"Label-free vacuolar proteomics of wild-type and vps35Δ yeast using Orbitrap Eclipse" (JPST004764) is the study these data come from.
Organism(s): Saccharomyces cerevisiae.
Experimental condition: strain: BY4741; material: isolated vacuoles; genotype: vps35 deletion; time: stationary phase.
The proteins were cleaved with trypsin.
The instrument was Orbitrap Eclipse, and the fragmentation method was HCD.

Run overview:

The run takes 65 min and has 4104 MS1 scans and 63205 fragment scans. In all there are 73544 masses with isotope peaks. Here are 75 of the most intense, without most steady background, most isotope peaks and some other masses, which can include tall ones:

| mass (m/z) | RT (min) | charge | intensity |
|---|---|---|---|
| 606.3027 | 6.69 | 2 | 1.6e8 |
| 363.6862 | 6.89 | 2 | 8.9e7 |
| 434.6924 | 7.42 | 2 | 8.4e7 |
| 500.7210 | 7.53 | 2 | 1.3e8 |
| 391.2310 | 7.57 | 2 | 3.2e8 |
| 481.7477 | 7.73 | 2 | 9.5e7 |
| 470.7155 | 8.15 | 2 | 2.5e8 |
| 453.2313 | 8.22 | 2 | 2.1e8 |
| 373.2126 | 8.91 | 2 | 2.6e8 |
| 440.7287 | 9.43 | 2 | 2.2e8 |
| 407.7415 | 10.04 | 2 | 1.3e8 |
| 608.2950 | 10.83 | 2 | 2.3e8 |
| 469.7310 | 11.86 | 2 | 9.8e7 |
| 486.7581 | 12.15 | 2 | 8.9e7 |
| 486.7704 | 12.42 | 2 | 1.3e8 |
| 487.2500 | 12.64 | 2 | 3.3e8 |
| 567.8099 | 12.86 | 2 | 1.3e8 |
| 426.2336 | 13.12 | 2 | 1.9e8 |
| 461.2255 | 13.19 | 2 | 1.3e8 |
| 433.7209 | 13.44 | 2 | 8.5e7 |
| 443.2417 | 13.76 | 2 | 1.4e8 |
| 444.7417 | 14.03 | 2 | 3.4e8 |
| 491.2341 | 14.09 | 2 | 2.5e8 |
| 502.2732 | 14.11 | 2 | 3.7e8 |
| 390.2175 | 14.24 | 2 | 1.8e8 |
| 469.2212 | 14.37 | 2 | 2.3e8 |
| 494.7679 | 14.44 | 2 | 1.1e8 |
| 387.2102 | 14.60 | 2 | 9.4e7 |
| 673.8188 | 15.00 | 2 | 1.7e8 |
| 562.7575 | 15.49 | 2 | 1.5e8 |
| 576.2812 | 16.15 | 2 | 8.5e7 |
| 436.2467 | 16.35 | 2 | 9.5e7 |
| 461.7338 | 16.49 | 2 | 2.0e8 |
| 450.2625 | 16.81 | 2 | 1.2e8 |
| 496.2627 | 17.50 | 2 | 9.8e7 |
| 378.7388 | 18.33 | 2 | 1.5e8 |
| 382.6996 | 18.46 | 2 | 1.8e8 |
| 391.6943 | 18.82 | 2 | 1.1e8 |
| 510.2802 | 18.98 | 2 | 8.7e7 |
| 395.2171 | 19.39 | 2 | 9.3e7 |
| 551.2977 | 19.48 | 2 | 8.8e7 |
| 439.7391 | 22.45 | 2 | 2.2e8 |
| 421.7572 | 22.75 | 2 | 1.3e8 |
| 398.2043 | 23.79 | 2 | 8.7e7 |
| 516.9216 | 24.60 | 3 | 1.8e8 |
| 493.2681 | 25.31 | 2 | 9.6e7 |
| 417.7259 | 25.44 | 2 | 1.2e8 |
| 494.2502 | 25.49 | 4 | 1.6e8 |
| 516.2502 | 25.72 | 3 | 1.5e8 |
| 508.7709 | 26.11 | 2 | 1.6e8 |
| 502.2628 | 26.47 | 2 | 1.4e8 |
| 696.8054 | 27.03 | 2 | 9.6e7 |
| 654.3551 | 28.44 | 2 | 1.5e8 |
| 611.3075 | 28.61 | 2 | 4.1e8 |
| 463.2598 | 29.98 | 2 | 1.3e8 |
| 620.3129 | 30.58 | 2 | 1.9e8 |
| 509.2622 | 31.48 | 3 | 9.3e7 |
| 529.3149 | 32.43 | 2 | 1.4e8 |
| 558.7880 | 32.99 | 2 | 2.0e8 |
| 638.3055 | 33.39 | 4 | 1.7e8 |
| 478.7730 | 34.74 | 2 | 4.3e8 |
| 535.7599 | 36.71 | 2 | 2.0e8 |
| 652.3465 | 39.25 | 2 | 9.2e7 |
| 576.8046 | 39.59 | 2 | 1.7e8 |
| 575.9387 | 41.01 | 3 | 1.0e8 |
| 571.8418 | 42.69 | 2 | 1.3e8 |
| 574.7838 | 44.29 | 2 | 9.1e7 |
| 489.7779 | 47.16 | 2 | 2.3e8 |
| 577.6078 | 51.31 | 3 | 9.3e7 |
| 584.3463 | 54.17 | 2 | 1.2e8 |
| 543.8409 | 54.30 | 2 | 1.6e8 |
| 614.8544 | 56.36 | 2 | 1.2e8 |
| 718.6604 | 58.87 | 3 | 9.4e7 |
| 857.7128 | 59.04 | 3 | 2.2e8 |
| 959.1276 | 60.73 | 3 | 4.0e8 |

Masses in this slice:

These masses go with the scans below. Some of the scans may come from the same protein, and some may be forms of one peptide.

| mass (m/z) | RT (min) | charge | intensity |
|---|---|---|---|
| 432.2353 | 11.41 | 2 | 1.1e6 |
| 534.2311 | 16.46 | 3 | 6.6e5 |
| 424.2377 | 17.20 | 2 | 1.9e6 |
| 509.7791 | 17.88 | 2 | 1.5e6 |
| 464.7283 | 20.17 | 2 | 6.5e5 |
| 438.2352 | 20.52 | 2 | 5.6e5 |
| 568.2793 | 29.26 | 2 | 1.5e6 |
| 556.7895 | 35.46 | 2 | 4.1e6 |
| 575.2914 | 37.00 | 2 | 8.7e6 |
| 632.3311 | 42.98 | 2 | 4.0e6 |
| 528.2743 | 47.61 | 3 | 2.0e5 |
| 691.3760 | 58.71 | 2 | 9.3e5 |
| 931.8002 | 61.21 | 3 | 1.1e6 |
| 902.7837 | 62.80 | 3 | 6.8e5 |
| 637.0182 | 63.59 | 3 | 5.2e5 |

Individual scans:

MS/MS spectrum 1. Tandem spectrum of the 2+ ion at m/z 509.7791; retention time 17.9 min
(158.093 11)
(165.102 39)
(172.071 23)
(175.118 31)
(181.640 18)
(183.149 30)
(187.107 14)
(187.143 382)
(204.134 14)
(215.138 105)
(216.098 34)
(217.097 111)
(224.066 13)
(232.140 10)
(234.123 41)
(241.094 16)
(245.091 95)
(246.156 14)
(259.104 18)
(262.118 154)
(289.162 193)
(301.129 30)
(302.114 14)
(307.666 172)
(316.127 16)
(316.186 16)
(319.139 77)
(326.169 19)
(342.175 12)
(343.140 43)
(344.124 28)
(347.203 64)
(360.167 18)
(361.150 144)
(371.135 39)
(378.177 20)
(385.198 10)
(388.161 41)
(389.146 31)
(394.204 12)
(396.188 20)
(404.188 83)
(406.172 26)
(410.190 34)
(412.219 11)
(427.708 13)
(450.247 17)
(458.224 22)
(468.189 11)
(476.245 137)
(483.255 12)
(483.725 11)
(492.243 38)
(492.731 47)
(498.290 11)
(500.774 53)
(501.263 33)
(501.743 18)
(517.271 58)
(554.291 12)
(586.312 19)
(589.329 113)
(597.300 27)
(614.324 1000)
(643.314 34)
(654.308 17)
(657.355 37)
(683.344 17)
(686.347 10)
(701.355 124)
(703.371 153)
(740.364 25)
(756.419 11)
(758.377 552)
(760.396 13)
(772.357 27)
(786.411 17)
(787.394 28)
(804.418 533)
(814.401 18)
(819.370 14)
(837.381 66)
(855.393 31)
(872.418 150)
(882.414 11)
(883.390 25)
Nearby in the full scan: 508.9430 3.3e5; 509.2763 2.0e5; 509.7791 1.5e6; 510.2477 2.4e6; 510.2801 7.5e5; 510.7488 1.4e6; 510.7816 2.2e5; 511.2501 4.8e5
Candidate peptides:
1. TLTNIETAR [99%]
Protein: Vesicular-fusion protein SEC18 (SEC18, P18759)
Peak annotations:
| m/z | ion |
|---|---|
| 158.093 | y1-17 |
| 175.118 | y1 |
| 187.143 | a2 |
| 215.138 | b2 |
| 246.156 | y2 |
| 316.186 | b3 |
| 347.203 | y3 |
| 394.204 | y7-17(2+) |
| 412.219 | b4-18 |
| 450.247 | y8-18(2+) |
| 458.224 | TNIE internal |
| 476.245 | y4 |
| 500.774 | p-18(2+) |
| 501.263 | p-17(2+) |
| 589.329 | y5 |
| 686.347 | y6-17 |
| 703.371 | y6 |
| 786.411 | y7-18 |
| 787.394 | y7-17 |
| 804.418 | y7 |

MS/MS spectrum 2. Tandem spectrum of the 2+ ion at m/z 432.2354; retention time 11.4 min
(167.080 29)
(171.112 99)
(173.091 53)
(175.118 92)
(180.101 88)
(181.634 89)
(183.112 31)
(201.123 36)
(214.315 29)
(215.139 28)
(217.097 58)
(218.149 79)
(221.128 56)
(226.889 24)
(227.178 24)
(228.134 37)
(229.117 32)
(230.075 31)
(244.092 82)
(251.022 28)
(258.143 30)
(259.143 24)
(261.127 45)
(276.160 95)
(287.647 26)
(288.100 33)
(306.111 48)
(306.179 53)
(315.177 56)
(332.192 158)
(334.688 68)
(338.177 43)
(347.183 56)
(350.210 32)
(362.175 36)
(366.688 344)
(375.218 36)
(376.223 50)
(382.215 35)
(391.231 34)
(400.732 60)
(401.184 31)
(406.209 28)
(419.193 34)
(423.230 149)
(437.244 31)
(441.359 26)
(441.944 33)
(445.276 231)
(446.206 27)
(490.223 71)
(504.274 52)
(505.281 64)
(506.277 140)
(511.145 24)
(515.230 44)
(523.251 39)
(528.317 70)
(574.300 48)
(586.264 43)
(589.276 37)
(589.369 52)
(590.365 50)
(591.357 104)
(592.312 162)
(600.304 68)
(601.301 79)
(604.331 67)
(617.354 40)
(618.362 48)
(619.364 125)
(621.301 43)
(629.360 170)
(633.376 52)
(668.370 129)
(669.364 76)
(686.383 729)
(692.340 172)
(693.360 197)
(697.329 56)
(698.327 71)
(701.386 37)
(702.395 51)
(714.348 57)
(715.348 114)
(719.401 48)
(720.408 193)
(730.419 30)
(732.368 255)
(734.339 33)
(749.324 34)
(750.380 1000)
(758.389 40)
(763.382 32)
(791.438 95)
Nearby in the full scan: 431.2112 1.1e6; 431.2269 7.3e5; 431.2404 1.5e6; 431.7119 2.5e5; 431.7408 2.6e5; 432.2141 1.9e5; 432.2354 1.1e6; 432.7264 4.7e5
Candidate peptides:
1. IGTM[+15.9949]LNAK [99%]
Protein: Vesicular-fusion protein SEC18 (SEC18, P18759)
Peak annotations:
| m/z | ion |
|---|---|
| 171.112 | b2 |
| 201.123 | y2-17 |
| 218.149 | y2 |
| 288.100 | GTM[+15.9949]-18 internal |
| 306.111 | GTM[+15.9949] internal |
| 332.192 | y3 |
| 338.177 | y6-18(2+) |
| 347.183 | y6(2+) |
| 362.175 | TM[+15.9949]L internal |
| 366.688 | y7-18(2+) |
| 401.184 | b4-18 |
| 419.193 | b4 |
| 423.230 | p-18(2+) |
| 445.276 | y4 |
| 446.206 | M[+15.9949]LNA internal |
| 528.317 | y5-64 |
| 592.312 | y5 |
| 629.360 | y6-64 |
| 686.383 | y7-64 |
| 693.360 | y6 |
| 732.368 | y7-18 |
| 750.380 | y7 |

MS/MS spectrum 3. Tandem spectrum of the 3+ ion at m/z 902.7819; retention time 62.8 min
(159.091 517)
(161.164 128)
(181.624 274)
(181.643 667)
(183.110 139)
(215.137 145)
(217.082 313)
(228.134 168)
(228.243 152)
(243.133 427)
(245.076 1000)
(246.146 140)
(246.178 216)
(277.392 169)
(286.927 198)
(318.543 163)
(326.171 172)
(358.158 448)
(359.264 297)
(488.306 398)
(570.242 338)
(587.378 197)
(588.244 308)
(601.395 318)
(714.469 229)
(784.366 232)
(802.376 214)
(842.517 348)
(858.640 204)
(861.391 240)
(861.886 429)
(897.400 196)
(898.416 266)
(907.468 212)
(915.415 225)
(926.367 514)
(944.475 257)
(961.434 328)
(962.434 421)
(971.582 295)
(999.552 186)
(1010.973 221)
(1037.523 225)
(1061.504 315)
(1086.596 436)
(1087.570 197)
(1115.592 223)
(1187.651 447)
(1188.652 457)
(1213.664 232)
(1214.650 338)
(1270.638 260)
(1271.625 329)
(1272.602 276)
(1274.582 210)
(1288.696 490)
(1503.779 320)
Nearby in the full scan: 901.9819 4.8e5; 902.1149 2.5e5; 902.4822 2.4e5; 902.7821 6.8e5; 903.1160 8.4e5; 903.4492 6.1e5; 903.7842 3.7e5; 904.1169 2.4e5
Candidate peptides:
1. DEIETLTWNTNTTTDEQLLELVK [99%]
Protein: Enoyl-[acyl-carrier-protein] reductase, mitochondrial (ETR1, P38071)
Peak annotations:
| m/z | ion |
|---|---|
| 159.091 | immonium W |
| 215.137 | TL internal |
| 217.082 | a2 |
| 243.133 | EI internal |
| 245.076 | b2 |
| 246.178 | y2 |
| 358.158 | b3 |
| 359.264 | y3 |
| 488.306 | y4 |
| 570.242 | b5-18 |
| 588.244 | b5 |
| 601.395 | y5 |
| 714.469 | y6 |
| 784.366 | b7-18 |
| 802.376 | b7 |
| 842.517 | y7 |
| 944.475 | y16-17(2+) |
| 971.582 | y8 |
| 1086.596 | y9 |
| 1187.651 | y10 |
| 1188.652 | y10 iso1 |
| 1288.696 | y11 |
| 1503.779 | y13 |

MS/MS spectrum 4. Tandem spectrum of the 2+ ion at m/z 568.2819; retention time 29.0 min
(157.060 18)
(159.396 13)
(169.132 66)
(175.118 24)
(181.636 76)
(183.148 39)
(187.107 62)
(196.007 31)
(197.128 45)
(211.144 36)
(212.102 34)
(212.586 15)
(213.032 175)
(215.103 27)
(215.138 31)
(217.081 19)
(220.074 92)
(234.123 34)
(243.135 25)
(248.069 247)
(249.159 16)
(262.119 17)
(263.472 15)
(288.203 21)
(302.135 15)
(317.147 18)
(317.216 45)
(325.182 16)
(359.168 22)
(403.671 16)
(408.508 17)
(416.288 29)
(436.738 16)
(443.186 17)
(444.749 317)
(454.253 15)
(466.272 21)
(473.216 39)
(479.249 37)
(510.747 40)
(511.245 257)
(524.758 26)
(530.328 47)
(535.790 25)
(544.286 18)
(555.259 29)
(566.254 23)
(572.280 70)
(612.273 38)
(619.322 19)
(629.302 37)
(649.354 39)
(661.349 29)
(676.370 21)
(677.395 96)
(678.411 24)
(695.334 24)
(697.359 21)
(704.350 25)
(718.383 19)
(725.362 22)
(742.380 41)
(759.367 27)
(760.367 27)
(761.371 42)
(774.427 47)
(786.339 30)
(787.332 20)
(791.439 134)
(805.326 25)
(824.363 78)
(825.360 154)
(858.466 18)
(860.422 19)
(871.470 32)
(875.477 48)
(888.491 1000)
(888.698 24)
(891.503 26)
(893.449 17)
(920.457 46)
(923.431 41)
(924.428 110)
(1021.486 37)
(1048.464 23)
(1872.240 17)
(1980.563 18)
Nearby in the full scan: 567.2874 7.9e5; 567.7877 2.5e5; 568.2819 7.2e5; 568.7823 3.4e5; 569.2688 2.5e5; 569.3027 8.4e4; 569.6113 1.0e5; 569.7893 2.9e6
Candidate peptides:
1. SC[+57.0215]PNFNVGIK [99%]
Protein: Vesicular-fusion protein SEC18 (SEC18, P18759)
Peak annotations:
| m/z | ion |
|---|---|
| 212.102 | PN internal |
| 220.074 | a2 |
| 234.123 | NF-28 internal |
| 248.069 | b2 |
| 262.119 | NF internal |
| 317.216 | y3 |
| 359.168 | PNF internal |
| 416.288 | y4 |
| 444.749 | y8(2+) |
| 473.216 | PNFN internal |
| 524.758 | y9(2+) |
| 530.328 | y5 |
| 572.280 | PNFNV internal |
| 629.302 | PNFNVG internal |
| 677.395 | y6 |
| 791.439 | y7 |
| 871.470 | y8-17 |
| 888.491 | y8 |

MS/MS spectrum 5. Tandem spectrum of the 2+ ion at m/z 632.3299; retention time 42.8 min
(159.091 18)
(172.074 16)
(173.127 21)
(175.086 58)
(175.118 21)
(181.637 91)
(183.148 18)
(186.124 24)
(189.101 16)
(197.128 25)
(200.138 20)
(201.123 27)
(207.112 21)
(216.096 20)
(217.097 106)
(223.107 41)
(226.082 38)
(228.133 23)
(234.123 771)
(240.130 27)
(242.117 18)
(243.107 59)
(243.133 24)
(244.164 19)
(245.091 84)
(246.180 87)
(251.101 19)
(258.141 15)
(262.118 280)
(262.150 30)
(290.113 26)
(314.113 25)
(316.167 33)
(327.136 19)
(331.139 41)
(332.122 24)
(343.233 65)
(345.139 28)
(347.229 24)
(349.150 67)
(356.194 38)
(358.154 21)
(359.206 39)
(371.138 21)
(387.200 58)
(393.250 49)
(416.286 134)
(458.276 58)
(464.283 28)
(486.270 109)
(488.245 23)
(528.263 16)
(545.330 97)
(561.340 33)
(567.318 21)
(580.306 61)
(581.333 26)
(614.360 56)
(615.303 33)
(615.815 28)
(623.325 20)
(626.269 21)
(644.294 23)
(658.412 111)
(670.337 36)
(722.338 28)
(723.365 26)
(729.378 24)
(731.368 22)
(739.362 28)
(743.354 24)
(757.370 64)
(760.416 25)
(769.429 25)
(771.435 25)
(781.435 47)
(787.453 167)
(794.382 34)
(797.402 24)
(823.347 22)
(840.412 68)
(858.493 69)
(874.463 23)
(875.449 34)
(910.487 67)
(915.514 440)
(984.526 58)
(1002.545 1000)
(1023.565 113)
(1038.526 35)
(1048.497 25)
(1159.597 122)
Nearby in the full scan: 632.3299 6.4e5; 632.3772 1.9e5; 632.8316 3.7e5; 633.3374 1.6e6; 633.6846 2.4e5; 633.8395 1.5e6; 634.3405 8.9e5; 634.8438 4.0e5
Candidate peptides:
1. NFSGAEIEGLVK [99%]
Protein: Vesicular-fusion protein SEC18 (SEC18, P18759)
Peak annotations:
| m/z | ion |
|---|---|
| 216.096 | SGA internal |
| 234.123 | a2 |
| 243.133 | EI internal |
| 245.091 | b2-17 |
| 246.180 | y2 |
| 262.118 | b2 |
| 331.139 | b3-18 |
| 332.122 | b3-17 |
| 345.139 | SGAE internal |
| 349.150 | b3 |
| 416.286 | y4 |
| 545.330 | y5 |
| 623.325 | p-18(2+) |
| 658.412 | y6 |
| 787.453 | y7 |
| 858.493 | y8 |
| 915.514 | y9 |
| 984.526 | y10-18 |
| 1002.545 | y10 |

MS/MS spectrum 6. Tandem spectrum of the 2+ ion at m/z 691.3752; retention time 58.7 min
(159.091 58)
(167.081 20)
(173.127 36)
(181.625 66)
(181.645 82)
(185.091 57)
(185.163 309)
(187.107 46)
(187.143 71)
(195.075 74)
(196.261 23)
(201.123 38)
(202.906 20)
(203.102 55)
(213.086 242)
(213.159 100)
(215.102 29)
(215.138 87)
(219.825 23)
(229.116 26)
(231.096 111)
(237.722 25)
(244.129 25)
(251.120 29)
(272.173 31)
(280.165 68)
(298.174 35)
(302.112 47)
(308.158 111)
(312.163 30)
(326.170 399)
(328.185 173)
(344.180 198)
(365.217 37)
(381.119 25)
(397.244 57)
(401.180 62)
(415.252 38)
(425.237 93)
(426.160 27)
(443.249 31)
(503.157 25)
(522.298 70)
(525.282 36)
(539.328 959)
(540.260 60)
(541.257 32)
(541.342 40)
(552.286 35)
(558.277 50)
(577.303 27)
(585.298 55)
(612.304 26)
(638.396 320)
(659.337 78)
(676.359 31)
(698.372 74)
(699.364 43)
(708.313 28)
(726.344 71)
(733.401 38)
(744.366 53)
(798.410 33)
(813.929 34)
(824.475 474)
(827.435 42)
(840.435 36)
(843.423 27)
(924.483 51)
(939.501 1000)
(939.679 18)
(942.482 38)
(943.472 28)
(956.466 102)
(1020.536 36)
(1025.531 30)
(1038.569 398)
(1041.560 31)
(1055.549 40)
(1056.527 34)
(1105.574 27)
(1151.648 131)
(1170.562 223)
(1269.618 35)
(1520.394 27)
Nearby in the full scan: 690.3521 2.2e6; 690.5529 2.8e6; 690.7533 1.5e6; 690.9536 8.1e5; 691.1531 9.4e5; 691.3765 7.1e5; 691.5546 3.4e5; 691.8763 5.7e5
Candidate peptides:
1. ETLVDWVPIGPR [99%]
Protein: Vesicular-fusion protein SEC18 (SEC18, P18759)
Peak annotations:
| m/z | ion |
|---|---|
| 159.091 | immonium W |
| 185.163 | LV-28 internal |
| 187.107 | VD-28 internal |
| 187.143 | TL-28 internal |
| 203.102 | a2 |
| 213.086 | b2-18 |
| 213.159 | LV internal |
| 215.102 | VD internal |
| 215.138 | TL internal |
| 231.096 | b2 |
| 272.173 | y2 |
| 302.112 | DW internal |
| 312.163 | y3-17 |
| 326.170 | b3-18 |
| 328.185 | LVD internal |
| 344.180 | b3 |
| 365.217 | PIGP internal |
| 401.180 | VDW internal |
| 415.252 | a4 |
| 425.237 | b4-18 |
| 443.249 | b4 |
| 522.298 | y5-17 |
| 539.328 | y5 |
| 540.260 | b5-18 |
| 558.277 | b5 |
| 638.396 | y6 |
| 726.344 | b6-18 |
| 824.475 | y7 |
| 843.423 | b7 |
| 939.501 | y8 |
| 1038.569 | y9 |
| 1151.648 | y10 |

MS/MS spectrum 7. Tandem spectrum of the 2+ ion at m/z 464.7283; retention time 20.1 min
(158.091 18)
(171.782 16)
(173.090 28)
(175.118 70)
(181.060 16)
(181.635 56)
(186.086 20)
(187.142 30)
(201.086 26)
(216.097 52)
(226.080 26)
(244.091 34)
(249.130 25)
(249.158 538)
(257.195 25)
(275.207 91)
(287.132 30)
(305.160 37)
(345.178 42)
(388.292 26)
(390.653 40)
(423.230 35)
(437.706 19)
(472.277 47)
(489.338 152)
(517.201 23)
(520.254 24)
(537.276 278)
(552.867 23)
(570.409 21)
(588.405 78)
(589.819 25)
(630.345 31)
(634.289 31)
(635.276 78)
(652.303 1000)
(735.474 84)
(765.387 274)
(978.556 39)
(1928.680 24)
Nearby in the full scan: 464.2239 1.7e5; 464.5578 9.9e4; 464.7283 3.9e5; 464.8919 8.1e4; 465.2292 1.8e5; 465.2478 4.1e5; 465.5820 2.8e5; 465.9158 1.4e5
Candidate peptides:
1. YIDNTFR [99%]
Protein: Vesicular-fusion protein SEC18 (SEC18, P18759)
Peak annotations:
| m/z | ion |
|---|---|
| 158.091 | y1-17 |
| 175.118 | y1 |
| 216.097 | NT internal |
| 249.158 | a2 |
| 305.160 | y2-17 |
| 423.230 | y3 |
| 520.254 | y4-17 |
| 537.276 | y4 |
| 634.289 | y5-18 |
| 635.276 | y5-17 |
| 652.303 | y5 |
| 765.387 | y6 |

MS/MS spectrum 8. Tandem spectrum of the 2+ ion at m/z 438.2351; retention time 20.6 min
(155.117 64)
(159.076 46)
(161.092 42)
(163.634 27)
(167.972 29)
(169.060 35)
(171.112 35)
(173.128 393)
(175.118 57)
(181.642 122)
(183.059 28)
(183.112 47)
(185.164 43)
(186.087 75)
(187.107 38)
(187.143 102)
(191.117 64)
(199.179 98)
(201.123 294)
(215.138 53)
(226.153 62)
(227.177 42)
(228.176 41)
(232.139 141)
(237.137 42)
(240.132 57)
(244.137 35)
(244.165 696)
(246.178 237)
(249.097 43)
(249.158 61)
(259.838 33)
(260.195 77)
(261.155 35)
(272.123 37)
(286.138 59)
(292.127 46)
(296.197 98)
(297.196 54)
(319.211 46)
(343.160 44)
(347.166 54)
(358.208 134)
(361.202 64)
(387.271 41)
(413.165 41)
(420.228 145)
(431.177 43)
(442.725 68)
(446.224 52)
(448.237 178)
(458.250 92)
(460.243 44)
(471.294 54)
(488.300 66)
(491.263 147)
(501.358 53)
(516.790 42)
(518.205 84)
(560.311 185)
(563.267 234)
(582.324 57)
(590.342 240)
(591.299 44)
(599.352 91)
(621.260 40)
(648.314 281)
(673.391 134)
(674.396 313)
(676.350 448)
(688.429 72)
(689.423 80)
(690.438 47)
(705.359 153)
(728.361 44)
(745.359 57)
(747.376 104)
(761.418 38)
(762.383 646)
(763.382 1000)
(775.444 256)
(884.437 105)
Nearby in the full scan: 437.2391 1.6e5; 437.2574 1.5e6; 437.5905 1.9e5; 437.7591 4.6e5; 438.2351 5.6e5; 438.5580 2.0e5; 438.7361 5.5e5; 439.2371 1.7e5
Candidate peptides:
1. IGDVAC[+57.0215]LK [99%]
Protein: Serine/threonine-protein kinase AKL1 (AKL1, P38080)
Peak annotations:
| m/z | ion |
|---|---|
| 171.112 | b2 |
| 260.195 | y2 |
| 286.138 | b3 |
| 420.228 | y3 |
| 491.263 | y4 |
| 590.342 | y5 |
| 705.359 | y6 |
| 745.359 | y7-17 |
| 762.383 | y7 |
Probable co-eluting peptide: LSLDSDVK, 2+, precursor 438.74. Ions: b2 201.123, y4 448.237, y5 563.267, y6 676.350, y7 763.382

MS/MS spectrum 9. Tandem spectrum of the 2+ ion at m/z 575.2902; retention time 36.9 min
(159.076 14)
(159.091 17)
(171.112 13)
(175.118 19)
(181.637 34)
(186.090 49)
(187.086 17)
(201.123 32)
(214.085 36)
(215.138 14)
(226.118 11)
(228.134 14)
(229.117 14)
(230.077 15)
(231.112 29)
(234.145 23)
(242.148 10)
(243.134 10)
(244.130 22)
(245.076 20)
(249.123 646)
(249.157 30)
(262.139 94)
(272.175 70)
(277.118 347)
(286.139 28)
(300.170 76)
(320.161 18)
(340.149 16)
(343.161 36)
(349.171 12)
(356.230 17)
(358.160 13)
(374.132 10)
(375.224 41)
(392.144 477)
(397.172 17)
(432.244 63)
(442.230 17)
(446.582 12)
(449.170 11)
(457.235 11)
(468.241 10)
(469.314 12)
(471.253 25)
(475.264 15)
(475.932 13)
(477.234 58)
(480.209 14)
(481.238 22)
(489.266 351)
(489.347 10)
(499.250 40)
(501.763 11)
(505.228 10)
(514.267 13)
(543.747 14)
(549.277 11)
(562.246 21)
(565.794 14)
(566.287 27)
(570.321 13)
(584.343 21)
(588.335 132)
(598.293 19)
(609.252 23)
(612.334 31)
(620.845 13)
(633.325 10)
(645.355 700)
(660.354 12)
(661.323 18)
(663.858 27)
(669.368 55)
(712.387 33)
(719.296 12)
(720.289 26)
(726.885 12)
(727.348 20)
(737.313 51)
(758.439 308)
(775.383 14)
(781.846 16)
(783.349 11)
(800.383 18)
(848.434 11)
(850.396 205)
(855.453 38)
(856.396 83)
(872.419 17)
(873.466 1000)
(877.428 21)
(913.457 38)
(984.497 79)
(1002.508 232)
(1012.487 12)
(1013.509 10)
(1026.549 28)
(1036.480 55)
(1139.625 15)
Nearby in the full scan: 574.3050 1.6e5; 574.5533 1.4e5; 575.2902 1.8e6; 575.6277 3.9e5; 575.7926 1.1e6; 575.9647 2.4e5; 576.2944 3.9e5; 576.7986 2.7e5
Candidate peptides:
1. FEDLGVGGLDK [99%]
Protein: Vesicular-fusion protein SEC18 (SEC18, P18759)
Peak annotations:
| m/z | ion |
|---|---|
| 171.112 | LG internal |
| 201.123 | DL-28 internal |
| 228.134 | GGL internal |
| 229.117 | DL internal |
| 244.130 | y2-18 |
| 245.076 | ED internal |
| 249.123 | a2 |
| 262.139 | y2 |
| 277.118 | b2 |
| 286.139 | DLG internal |
| 340.149 | EDL-18 internal |
| 343.161 | GGLD internal |
| 358.160 | EDL internal |
| 374.132 | b3-18 |
| 375.224 | y3 |
| 392.144 | b3 |
| 432.244 | y4 |
| 471.253 | y5-18 |
| 477.234 | a4 |
| 489.266 | y5 |
| 501.763 | y10(2+) |
| 505.228 | b4 |
| 562.246 | b5 |
| 566.287 | p-18(2+) |
| 570.321 | y6-18 |
| 588.335 | y6 |
| 633.325 | a6 |
| 645.355 | y7 |
| 661.323 | b6 |
| 758.439 | y8 |
| 855.453 | y9-18 |
| 873.466 | y9 |
| 984.497 | y10-18 |
| 1002.508 | y10 |
Probable co-eluting peptide: IWLQEMDSK, 2+, precursor 575.28. Ions: y2 234.145, b2 300.170, y3 349.171, y4 480.209, y5 609.252, y6 737.313, y7 850.396, y8 1036.480

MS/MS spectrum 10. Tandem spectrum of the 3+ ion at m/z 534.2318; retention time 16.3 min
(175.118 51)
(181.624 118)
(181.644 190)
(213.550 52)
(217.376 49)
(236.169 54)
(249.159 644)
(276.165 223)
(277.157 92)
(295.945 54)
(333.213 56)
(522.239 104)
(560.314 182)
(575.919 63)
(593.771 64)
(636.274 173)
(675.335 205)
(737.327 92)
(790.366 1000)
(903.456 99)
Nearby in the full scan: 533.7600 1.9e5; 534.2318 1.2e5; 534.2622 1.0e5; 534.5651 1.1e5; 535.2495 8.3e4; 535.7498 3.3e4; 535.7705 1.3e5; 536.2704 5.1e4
Candidate peptides:
1. ANHTPPDMTNMDTR [90%]
Protein: Vesicular-fusion protein SEC18 (SEC18, P18759)
Peak annotations:
| m/z | ion |
|---|---|
| 175.118 | y1 |
| 276.165 | y2 |
| 522.239 | y4 |
| 636.274 | y5 |
| 737.327 | y6 |

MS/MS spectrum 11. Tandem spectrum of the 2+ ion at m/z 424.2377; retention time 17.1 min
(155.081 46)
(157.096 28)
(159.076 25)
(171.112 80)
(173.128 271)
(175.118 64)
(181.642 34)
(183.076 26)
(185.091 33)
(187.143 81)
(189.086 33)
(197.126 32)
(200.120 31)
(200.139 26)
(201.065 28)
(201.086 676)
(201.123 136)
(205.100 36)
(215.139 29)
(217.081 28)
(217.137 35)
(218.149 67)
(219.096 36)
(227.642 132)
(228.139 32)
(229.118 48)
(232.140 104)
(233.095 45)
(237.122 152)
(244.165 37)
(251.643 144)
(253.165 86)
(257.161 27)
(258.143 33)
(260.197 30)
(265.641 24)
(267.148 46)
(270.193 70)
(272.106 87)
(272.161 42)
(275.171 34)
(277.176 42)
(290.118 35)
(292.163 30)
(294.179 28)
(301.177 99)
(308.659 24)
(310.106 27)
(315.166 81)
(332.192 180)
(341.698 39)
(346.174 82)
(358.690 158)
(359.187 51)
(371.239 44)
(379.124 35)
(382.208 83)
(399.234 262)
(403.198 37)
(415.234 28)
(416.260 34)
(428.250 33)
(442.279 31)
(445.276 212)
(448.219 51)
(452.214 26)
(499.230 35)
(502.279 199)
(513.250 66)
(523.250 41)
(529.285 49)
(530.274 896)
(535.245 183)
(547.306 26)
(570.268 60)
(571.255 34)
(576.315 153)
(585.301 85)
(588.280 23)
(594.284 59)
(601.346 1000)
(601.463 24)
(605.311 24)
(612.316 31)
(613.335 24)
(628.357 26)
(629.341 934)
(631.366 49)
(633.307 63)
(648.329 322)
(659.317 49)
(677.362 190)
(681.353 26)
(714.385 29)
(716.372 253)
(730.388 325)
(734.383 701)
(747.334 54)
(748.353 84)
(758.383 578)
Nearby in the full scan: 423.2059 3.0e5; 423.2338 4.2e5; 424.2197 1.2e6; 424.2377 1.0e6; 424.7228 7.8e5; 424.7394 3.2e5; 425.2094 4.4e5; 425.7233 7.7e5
Compared with scan 2, this peptide measures about 16.00 Da lighter. The peaks in common include scan 2's b2, y2, y3 and y4. Moved by the same mass: scan 2's b4 to 403.198, y5 to 576.315, y6 to 677.362, y7 to 734.383.
Candidate peptides:
1. IGTMLNAK [99%]
Protein: Vesicular-fusion protein SEC18 (SEC18, P18759)
Peak annotations:
| m/z | ion |
|---|---|
| 171.112 | b2 |
| 200.139 | y2-18 |
| 201.123 | y2-17 |
| 218.149 | y2 |
| 244.165 | a3 |
| 272.106 | GTM-18 internal |
| 272.161 | b3 |
| 290.118 | GTM internal |
| 315.166 | y3-17 |
| 332.192 | y3 |
| 358.690 | y7-18(2+) |
| 403.198 | b4 |
| 415.234 | p-18(2+) |
| 428.250 | y4-17 |
| 445.276 | y4 |
| 576.315 | y5 |
| 612.316 | b6-18 |
| 677.362 | y6 |
| 716.372 | y7-18 |
| 734.383 | y7 |

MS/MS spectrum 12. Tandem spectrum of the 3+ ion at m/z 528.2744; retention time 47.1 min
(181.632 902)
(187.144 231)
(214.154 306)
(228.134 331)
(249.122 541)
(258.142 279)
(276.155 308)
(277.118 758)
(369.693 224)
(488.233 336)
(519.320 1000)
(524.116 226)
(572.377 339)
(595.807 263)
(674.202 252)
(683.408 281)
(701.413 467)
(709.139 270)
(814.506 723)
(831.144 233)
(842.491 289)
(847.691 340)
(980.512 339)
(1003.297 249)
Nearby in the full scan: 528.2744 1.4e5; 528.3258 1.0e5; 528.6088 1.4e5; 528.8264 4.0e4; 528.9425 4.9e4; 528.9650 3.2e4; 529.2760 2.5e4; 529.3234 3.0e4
Candidate peptides:
1. FEVQVEIHLPDEK [90%]
Protein: Vesicular-fusion protein SEC18 (SEC18, P18759)
Peak annotations:
| m/z | ion |
|---|---|
| 249.122 | a2 |
| 258.142 | y2-18 |
| 276.155 | y2 |
| 277.118 | b2 |
| 369.693 | y6(2+) |
| 488.233 | y4 |
| 595.807 | y10-17(2+) |
| 980.512 | y8 |

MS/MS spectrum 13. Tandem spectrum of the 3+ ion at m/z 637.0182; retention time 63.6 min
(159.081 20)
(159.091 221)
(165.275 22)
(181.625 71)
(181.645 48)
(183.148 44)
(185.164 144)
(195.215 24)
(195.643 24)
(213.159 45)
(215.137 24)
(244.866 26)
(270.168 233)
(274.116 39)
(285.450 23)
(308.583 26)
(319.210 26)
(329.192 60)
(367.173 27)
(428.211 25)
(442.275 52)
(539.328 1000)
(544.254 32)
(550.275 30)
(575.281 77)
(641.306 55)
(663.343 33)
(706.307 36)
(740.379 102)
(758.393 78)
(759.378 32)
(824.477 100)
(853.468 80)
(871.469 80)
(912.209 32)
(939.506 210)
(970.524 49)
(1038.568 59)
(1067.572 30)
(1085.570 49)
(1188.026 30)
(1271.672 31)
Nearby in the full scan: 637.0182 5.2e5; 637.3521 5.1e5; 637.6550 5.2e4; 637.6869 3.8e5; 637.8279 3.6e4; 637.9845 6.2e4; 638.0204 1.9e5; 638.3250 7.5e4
Against scan 6, this peptide measures about 527.30 Da heavier. Shared peaks include scan 6's y5, y7, y8 and y9. Shifted by that mass: scan 6's b2 to 758.393 (b7 here), b3 to 871.469 (b8 here), b5 to 1085.570 (b10 here).
Candidate peptides:
1. VIDSLETLVDWVPIGPR [99%]
Protein: Vesicular-fusion protein SEC18 (SEC18, P18759)
Peak annotations:
| m/z | ion |
|---|---|
| 159.091 | immonium W |
| 185.164 | a2 |
| 213.159 | b2 |
| 215.137 | TL internal |
| 270.168 | y5(2+) |
| 329.192 | y3 |
| 442.275 | y4 |
| 539.328 | y5 |
| 740.379 | b7-18 |
| 758.393 | b7 |
| 824.477 | y7 |
| 853.468 | b8-18 |
| 871.469 | b8 |
| 939.506 | y8 |
| 1038.568 | y9 |
| 1067.572 | b10-18 |
| 1085.570 | b10 |

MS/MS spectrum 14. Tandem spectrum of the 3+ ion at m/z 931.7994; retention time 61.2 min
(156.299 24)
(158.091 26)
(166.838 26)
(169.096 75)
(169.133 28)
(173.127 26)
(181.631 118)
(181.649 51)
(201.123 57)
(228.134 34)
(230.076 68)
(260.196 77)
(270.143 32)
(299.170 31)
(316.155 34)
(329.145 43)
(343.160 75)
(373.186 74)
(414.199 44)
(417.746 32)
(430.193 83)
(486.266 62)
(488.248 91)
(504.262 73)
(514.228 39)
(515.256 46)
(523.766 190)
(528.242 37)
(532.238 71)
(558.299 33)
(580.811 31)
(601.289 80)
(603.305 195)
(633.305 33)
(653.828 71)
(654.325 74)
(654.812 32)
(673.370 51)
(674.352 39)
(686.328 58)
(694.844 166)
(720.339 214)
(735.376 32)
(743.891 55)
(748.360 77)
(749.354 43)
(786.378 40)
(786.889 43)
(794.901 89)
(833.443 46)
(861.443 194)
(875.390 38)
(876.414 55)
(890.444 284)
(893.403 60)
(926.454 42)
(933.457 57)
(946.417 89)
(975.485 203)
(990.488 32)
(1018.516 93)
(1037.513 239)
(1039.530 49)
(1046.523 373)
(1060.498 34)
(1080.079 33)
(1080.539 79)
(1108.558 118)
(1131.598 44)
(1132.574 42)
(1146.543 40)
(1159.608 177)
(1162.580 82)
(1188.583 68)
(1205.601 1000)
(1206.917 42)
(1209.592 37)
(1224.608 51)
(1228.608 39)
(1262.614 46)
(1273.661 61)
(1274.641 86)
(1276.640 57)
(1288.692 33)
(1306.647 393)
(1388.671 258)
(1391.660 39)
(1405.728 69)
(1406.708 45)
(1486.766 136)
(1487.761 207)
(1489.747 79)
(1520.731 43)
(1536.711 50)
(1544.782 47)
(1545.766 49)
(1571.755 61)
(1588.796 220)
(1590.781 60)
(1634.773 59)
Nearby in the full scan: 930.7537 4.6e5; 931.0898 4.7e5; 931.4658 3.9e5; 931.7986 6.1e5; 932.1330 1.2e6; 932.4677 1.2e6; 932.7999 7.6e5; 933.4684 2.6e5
Candidate peptides:
1. VTREDFLNALNDVTPAFGISEEDLK [99%]
Protein: Vesicular-fusion protein SEC18 (SEC18, P18759)
Peak annotations:
| m/z | ion |
|---|---|
| 169.096 | PA internal |
| 173.127 | a2 |
| 201.123 | b2 |
| 228.134 | LN internal |
| 230.076 | ND internal |
| 260.196 | y2 |
| 270.143 | TPA internal |
| 299.170 | LNA internal |
| 329.145 | NDV internal |
| 343.160 | LND internal |
| 373.186 | PAFG internal |
| 414.199 | ALND internal |
| 430.193 | NDVT internal |
| 486.266 | b4 |
| 488.248 | b8(2+) |
| 504.262 | y4 |
| 515.256 | b9-17(2+) |
| 523.766 | b9(2+) |
| 601.289 | b5 |
| 603.305 | y11(2+) |
| 633.305 | y5 |
| 653.828 | y12(2+) |
| 654.325 | y12(2+) iso1 |
| 686.328 | b12-17(2+) |
| 694.844 | b12(2+) |
| 720.339 | y6 |
| 735.376 | b13-18(2+) |
| 748.360 | b6 |
| 786.378 | b14-17(2+) |
| 794.901 | b14(2+) |
| 861.443 | b7 |
| 890.444 | y8 |
| 975.485 | b8 |
| 1037.513 | y9 |
| 1046.523 | b9 |
| 1108.558 | y10 |
| 1159.608 | b10 |
| 1188.583 | y11-17 |
| 1205.601 | y11 |
| 1273.661 | b11 |
| 1306.647 | y12 |
| 1388.671 | b12 |
| 1405.728 | y13 |
| 1520.731 | y14 |
| 1571.755 | b14-17 |
| 1588.796 | b14 |
| 1634.773 | y15 |

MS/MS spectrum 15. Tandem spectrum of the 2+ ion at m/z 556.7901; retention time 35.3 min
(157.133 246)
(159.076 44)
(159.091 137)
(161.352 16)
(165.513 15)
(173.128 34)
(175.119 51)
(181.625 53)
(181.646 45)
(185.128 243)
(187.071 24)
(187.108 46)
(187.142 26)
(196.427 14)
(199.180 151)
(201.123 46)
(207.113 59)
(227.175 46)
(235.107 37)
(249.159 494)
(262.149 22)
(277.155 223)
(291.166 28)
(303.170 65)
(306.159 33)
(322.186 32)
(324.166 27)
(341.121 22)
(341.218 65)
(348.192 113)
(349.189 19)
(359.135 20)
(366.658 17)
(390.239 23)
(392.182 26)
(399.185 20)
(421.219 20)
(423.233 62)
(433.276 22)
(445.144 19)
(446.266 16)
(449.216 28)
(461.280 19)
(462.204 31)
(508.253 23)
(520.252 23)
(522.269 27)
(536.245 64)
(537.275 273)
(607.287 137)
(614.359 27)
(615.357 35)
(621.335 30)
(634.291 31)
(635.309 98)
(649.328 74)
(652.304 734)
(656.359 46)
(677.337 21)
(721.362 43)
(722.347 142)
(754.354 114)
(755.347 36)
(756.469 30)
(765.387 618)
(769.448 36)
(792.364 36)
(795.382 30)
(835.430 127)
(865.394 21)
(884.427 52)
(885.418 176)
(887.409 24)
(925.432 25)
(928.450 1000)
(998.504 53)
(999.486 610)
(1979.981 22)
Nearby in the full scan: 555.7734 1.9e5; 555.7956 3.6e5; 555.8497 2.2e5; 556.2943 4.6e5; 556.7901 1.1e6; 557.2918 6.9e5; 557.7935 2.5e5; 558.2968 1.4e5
Against scan 7, this peptide measures about 184.12 Da heavier. Recurring here: that scan's y1, y3, y4, y5 and y6.
Candidate peptides:
1. IAYIDNTFR [99%]
Protein: Vesicular-fusion protein SEC18 (SEC18, P18759)
Peak annotations:
| m/z | ion |
|---|---|
| 157.133 | a2 |
| 175.119 | y1 |
| 185.128 | b2 |
| 207.113 | AY-28 internal |
| 235.107 | AY internal |
| 249.159 | YI-28 internal |
| 277.155 | YI internal |
| 322.186 | y2 |
| 348.192 | b3 |
| 392.182 | YID internal |
| 423.233 | y3 |
| 520.252 | y4-17 |
| 537.275 | y4 |
| 634.291 | y5-18 |
| 652.304 | y5 |
| 765.387 | y6 |
| 928.450 | y7 |
| 999.486 | y8 |

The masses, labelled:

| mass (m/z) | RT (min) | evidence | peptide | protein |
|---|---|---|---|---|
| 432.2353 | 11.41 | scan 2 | IGTM[+15.9949]LNAK | SEC18 |
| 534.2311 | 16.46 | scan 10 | ANHTPPDMTNMDTR | SEC18 |
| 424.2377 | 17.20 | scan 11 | IGTMLNAK | SEC18 |
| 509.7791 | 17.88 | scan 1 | TLTNIETAR | SEC18 |
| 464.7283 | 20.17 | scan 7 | YIDNTFR | SEC18 |
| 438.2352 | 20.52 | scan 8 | IGDVAC[+57.0215]LK | AKL1 |
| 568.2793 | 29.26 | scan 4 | SC[+57.0215]PNFNVGIK | SEC18 |
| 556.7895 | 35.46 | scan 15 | IAYIDNTFR | SEC18 |
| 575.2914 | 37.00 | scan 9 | FEDLGVGGLDK | SEC18 |
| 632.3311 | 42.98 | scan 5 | NFSGAEIEGLVK | SEC18 |
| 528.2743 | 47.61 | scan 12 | FEVQVEIHLPDEK | SEC18 |
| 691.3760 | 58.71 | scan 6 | ETLVDWVPIGPR | SEC18 |
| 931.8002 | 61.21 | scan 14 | VTREDFLNALNDVTPAFGISEEDLK | SEC18 |
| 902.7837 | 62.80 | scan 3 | DEIETLTWNTNTTTDEQLLELVK | ETR1 |
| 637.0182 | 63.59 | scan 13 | VIDSLETLVDWVPIGPR | SEC18 |

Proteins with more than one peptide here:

- Scans 1, 2, 4, 5, 6, 7, 9, 10, 11, 12, 13, 14 and 15: 12 peptides of Vesicular-fusion protein SEC18 (SEC18, P18759). These scans cover residues 12-25, 236-246, 294-301, 410-422, 456-467, 497-521, 603-611, 622-638, 722-731 and 733-741 of its 758 residues.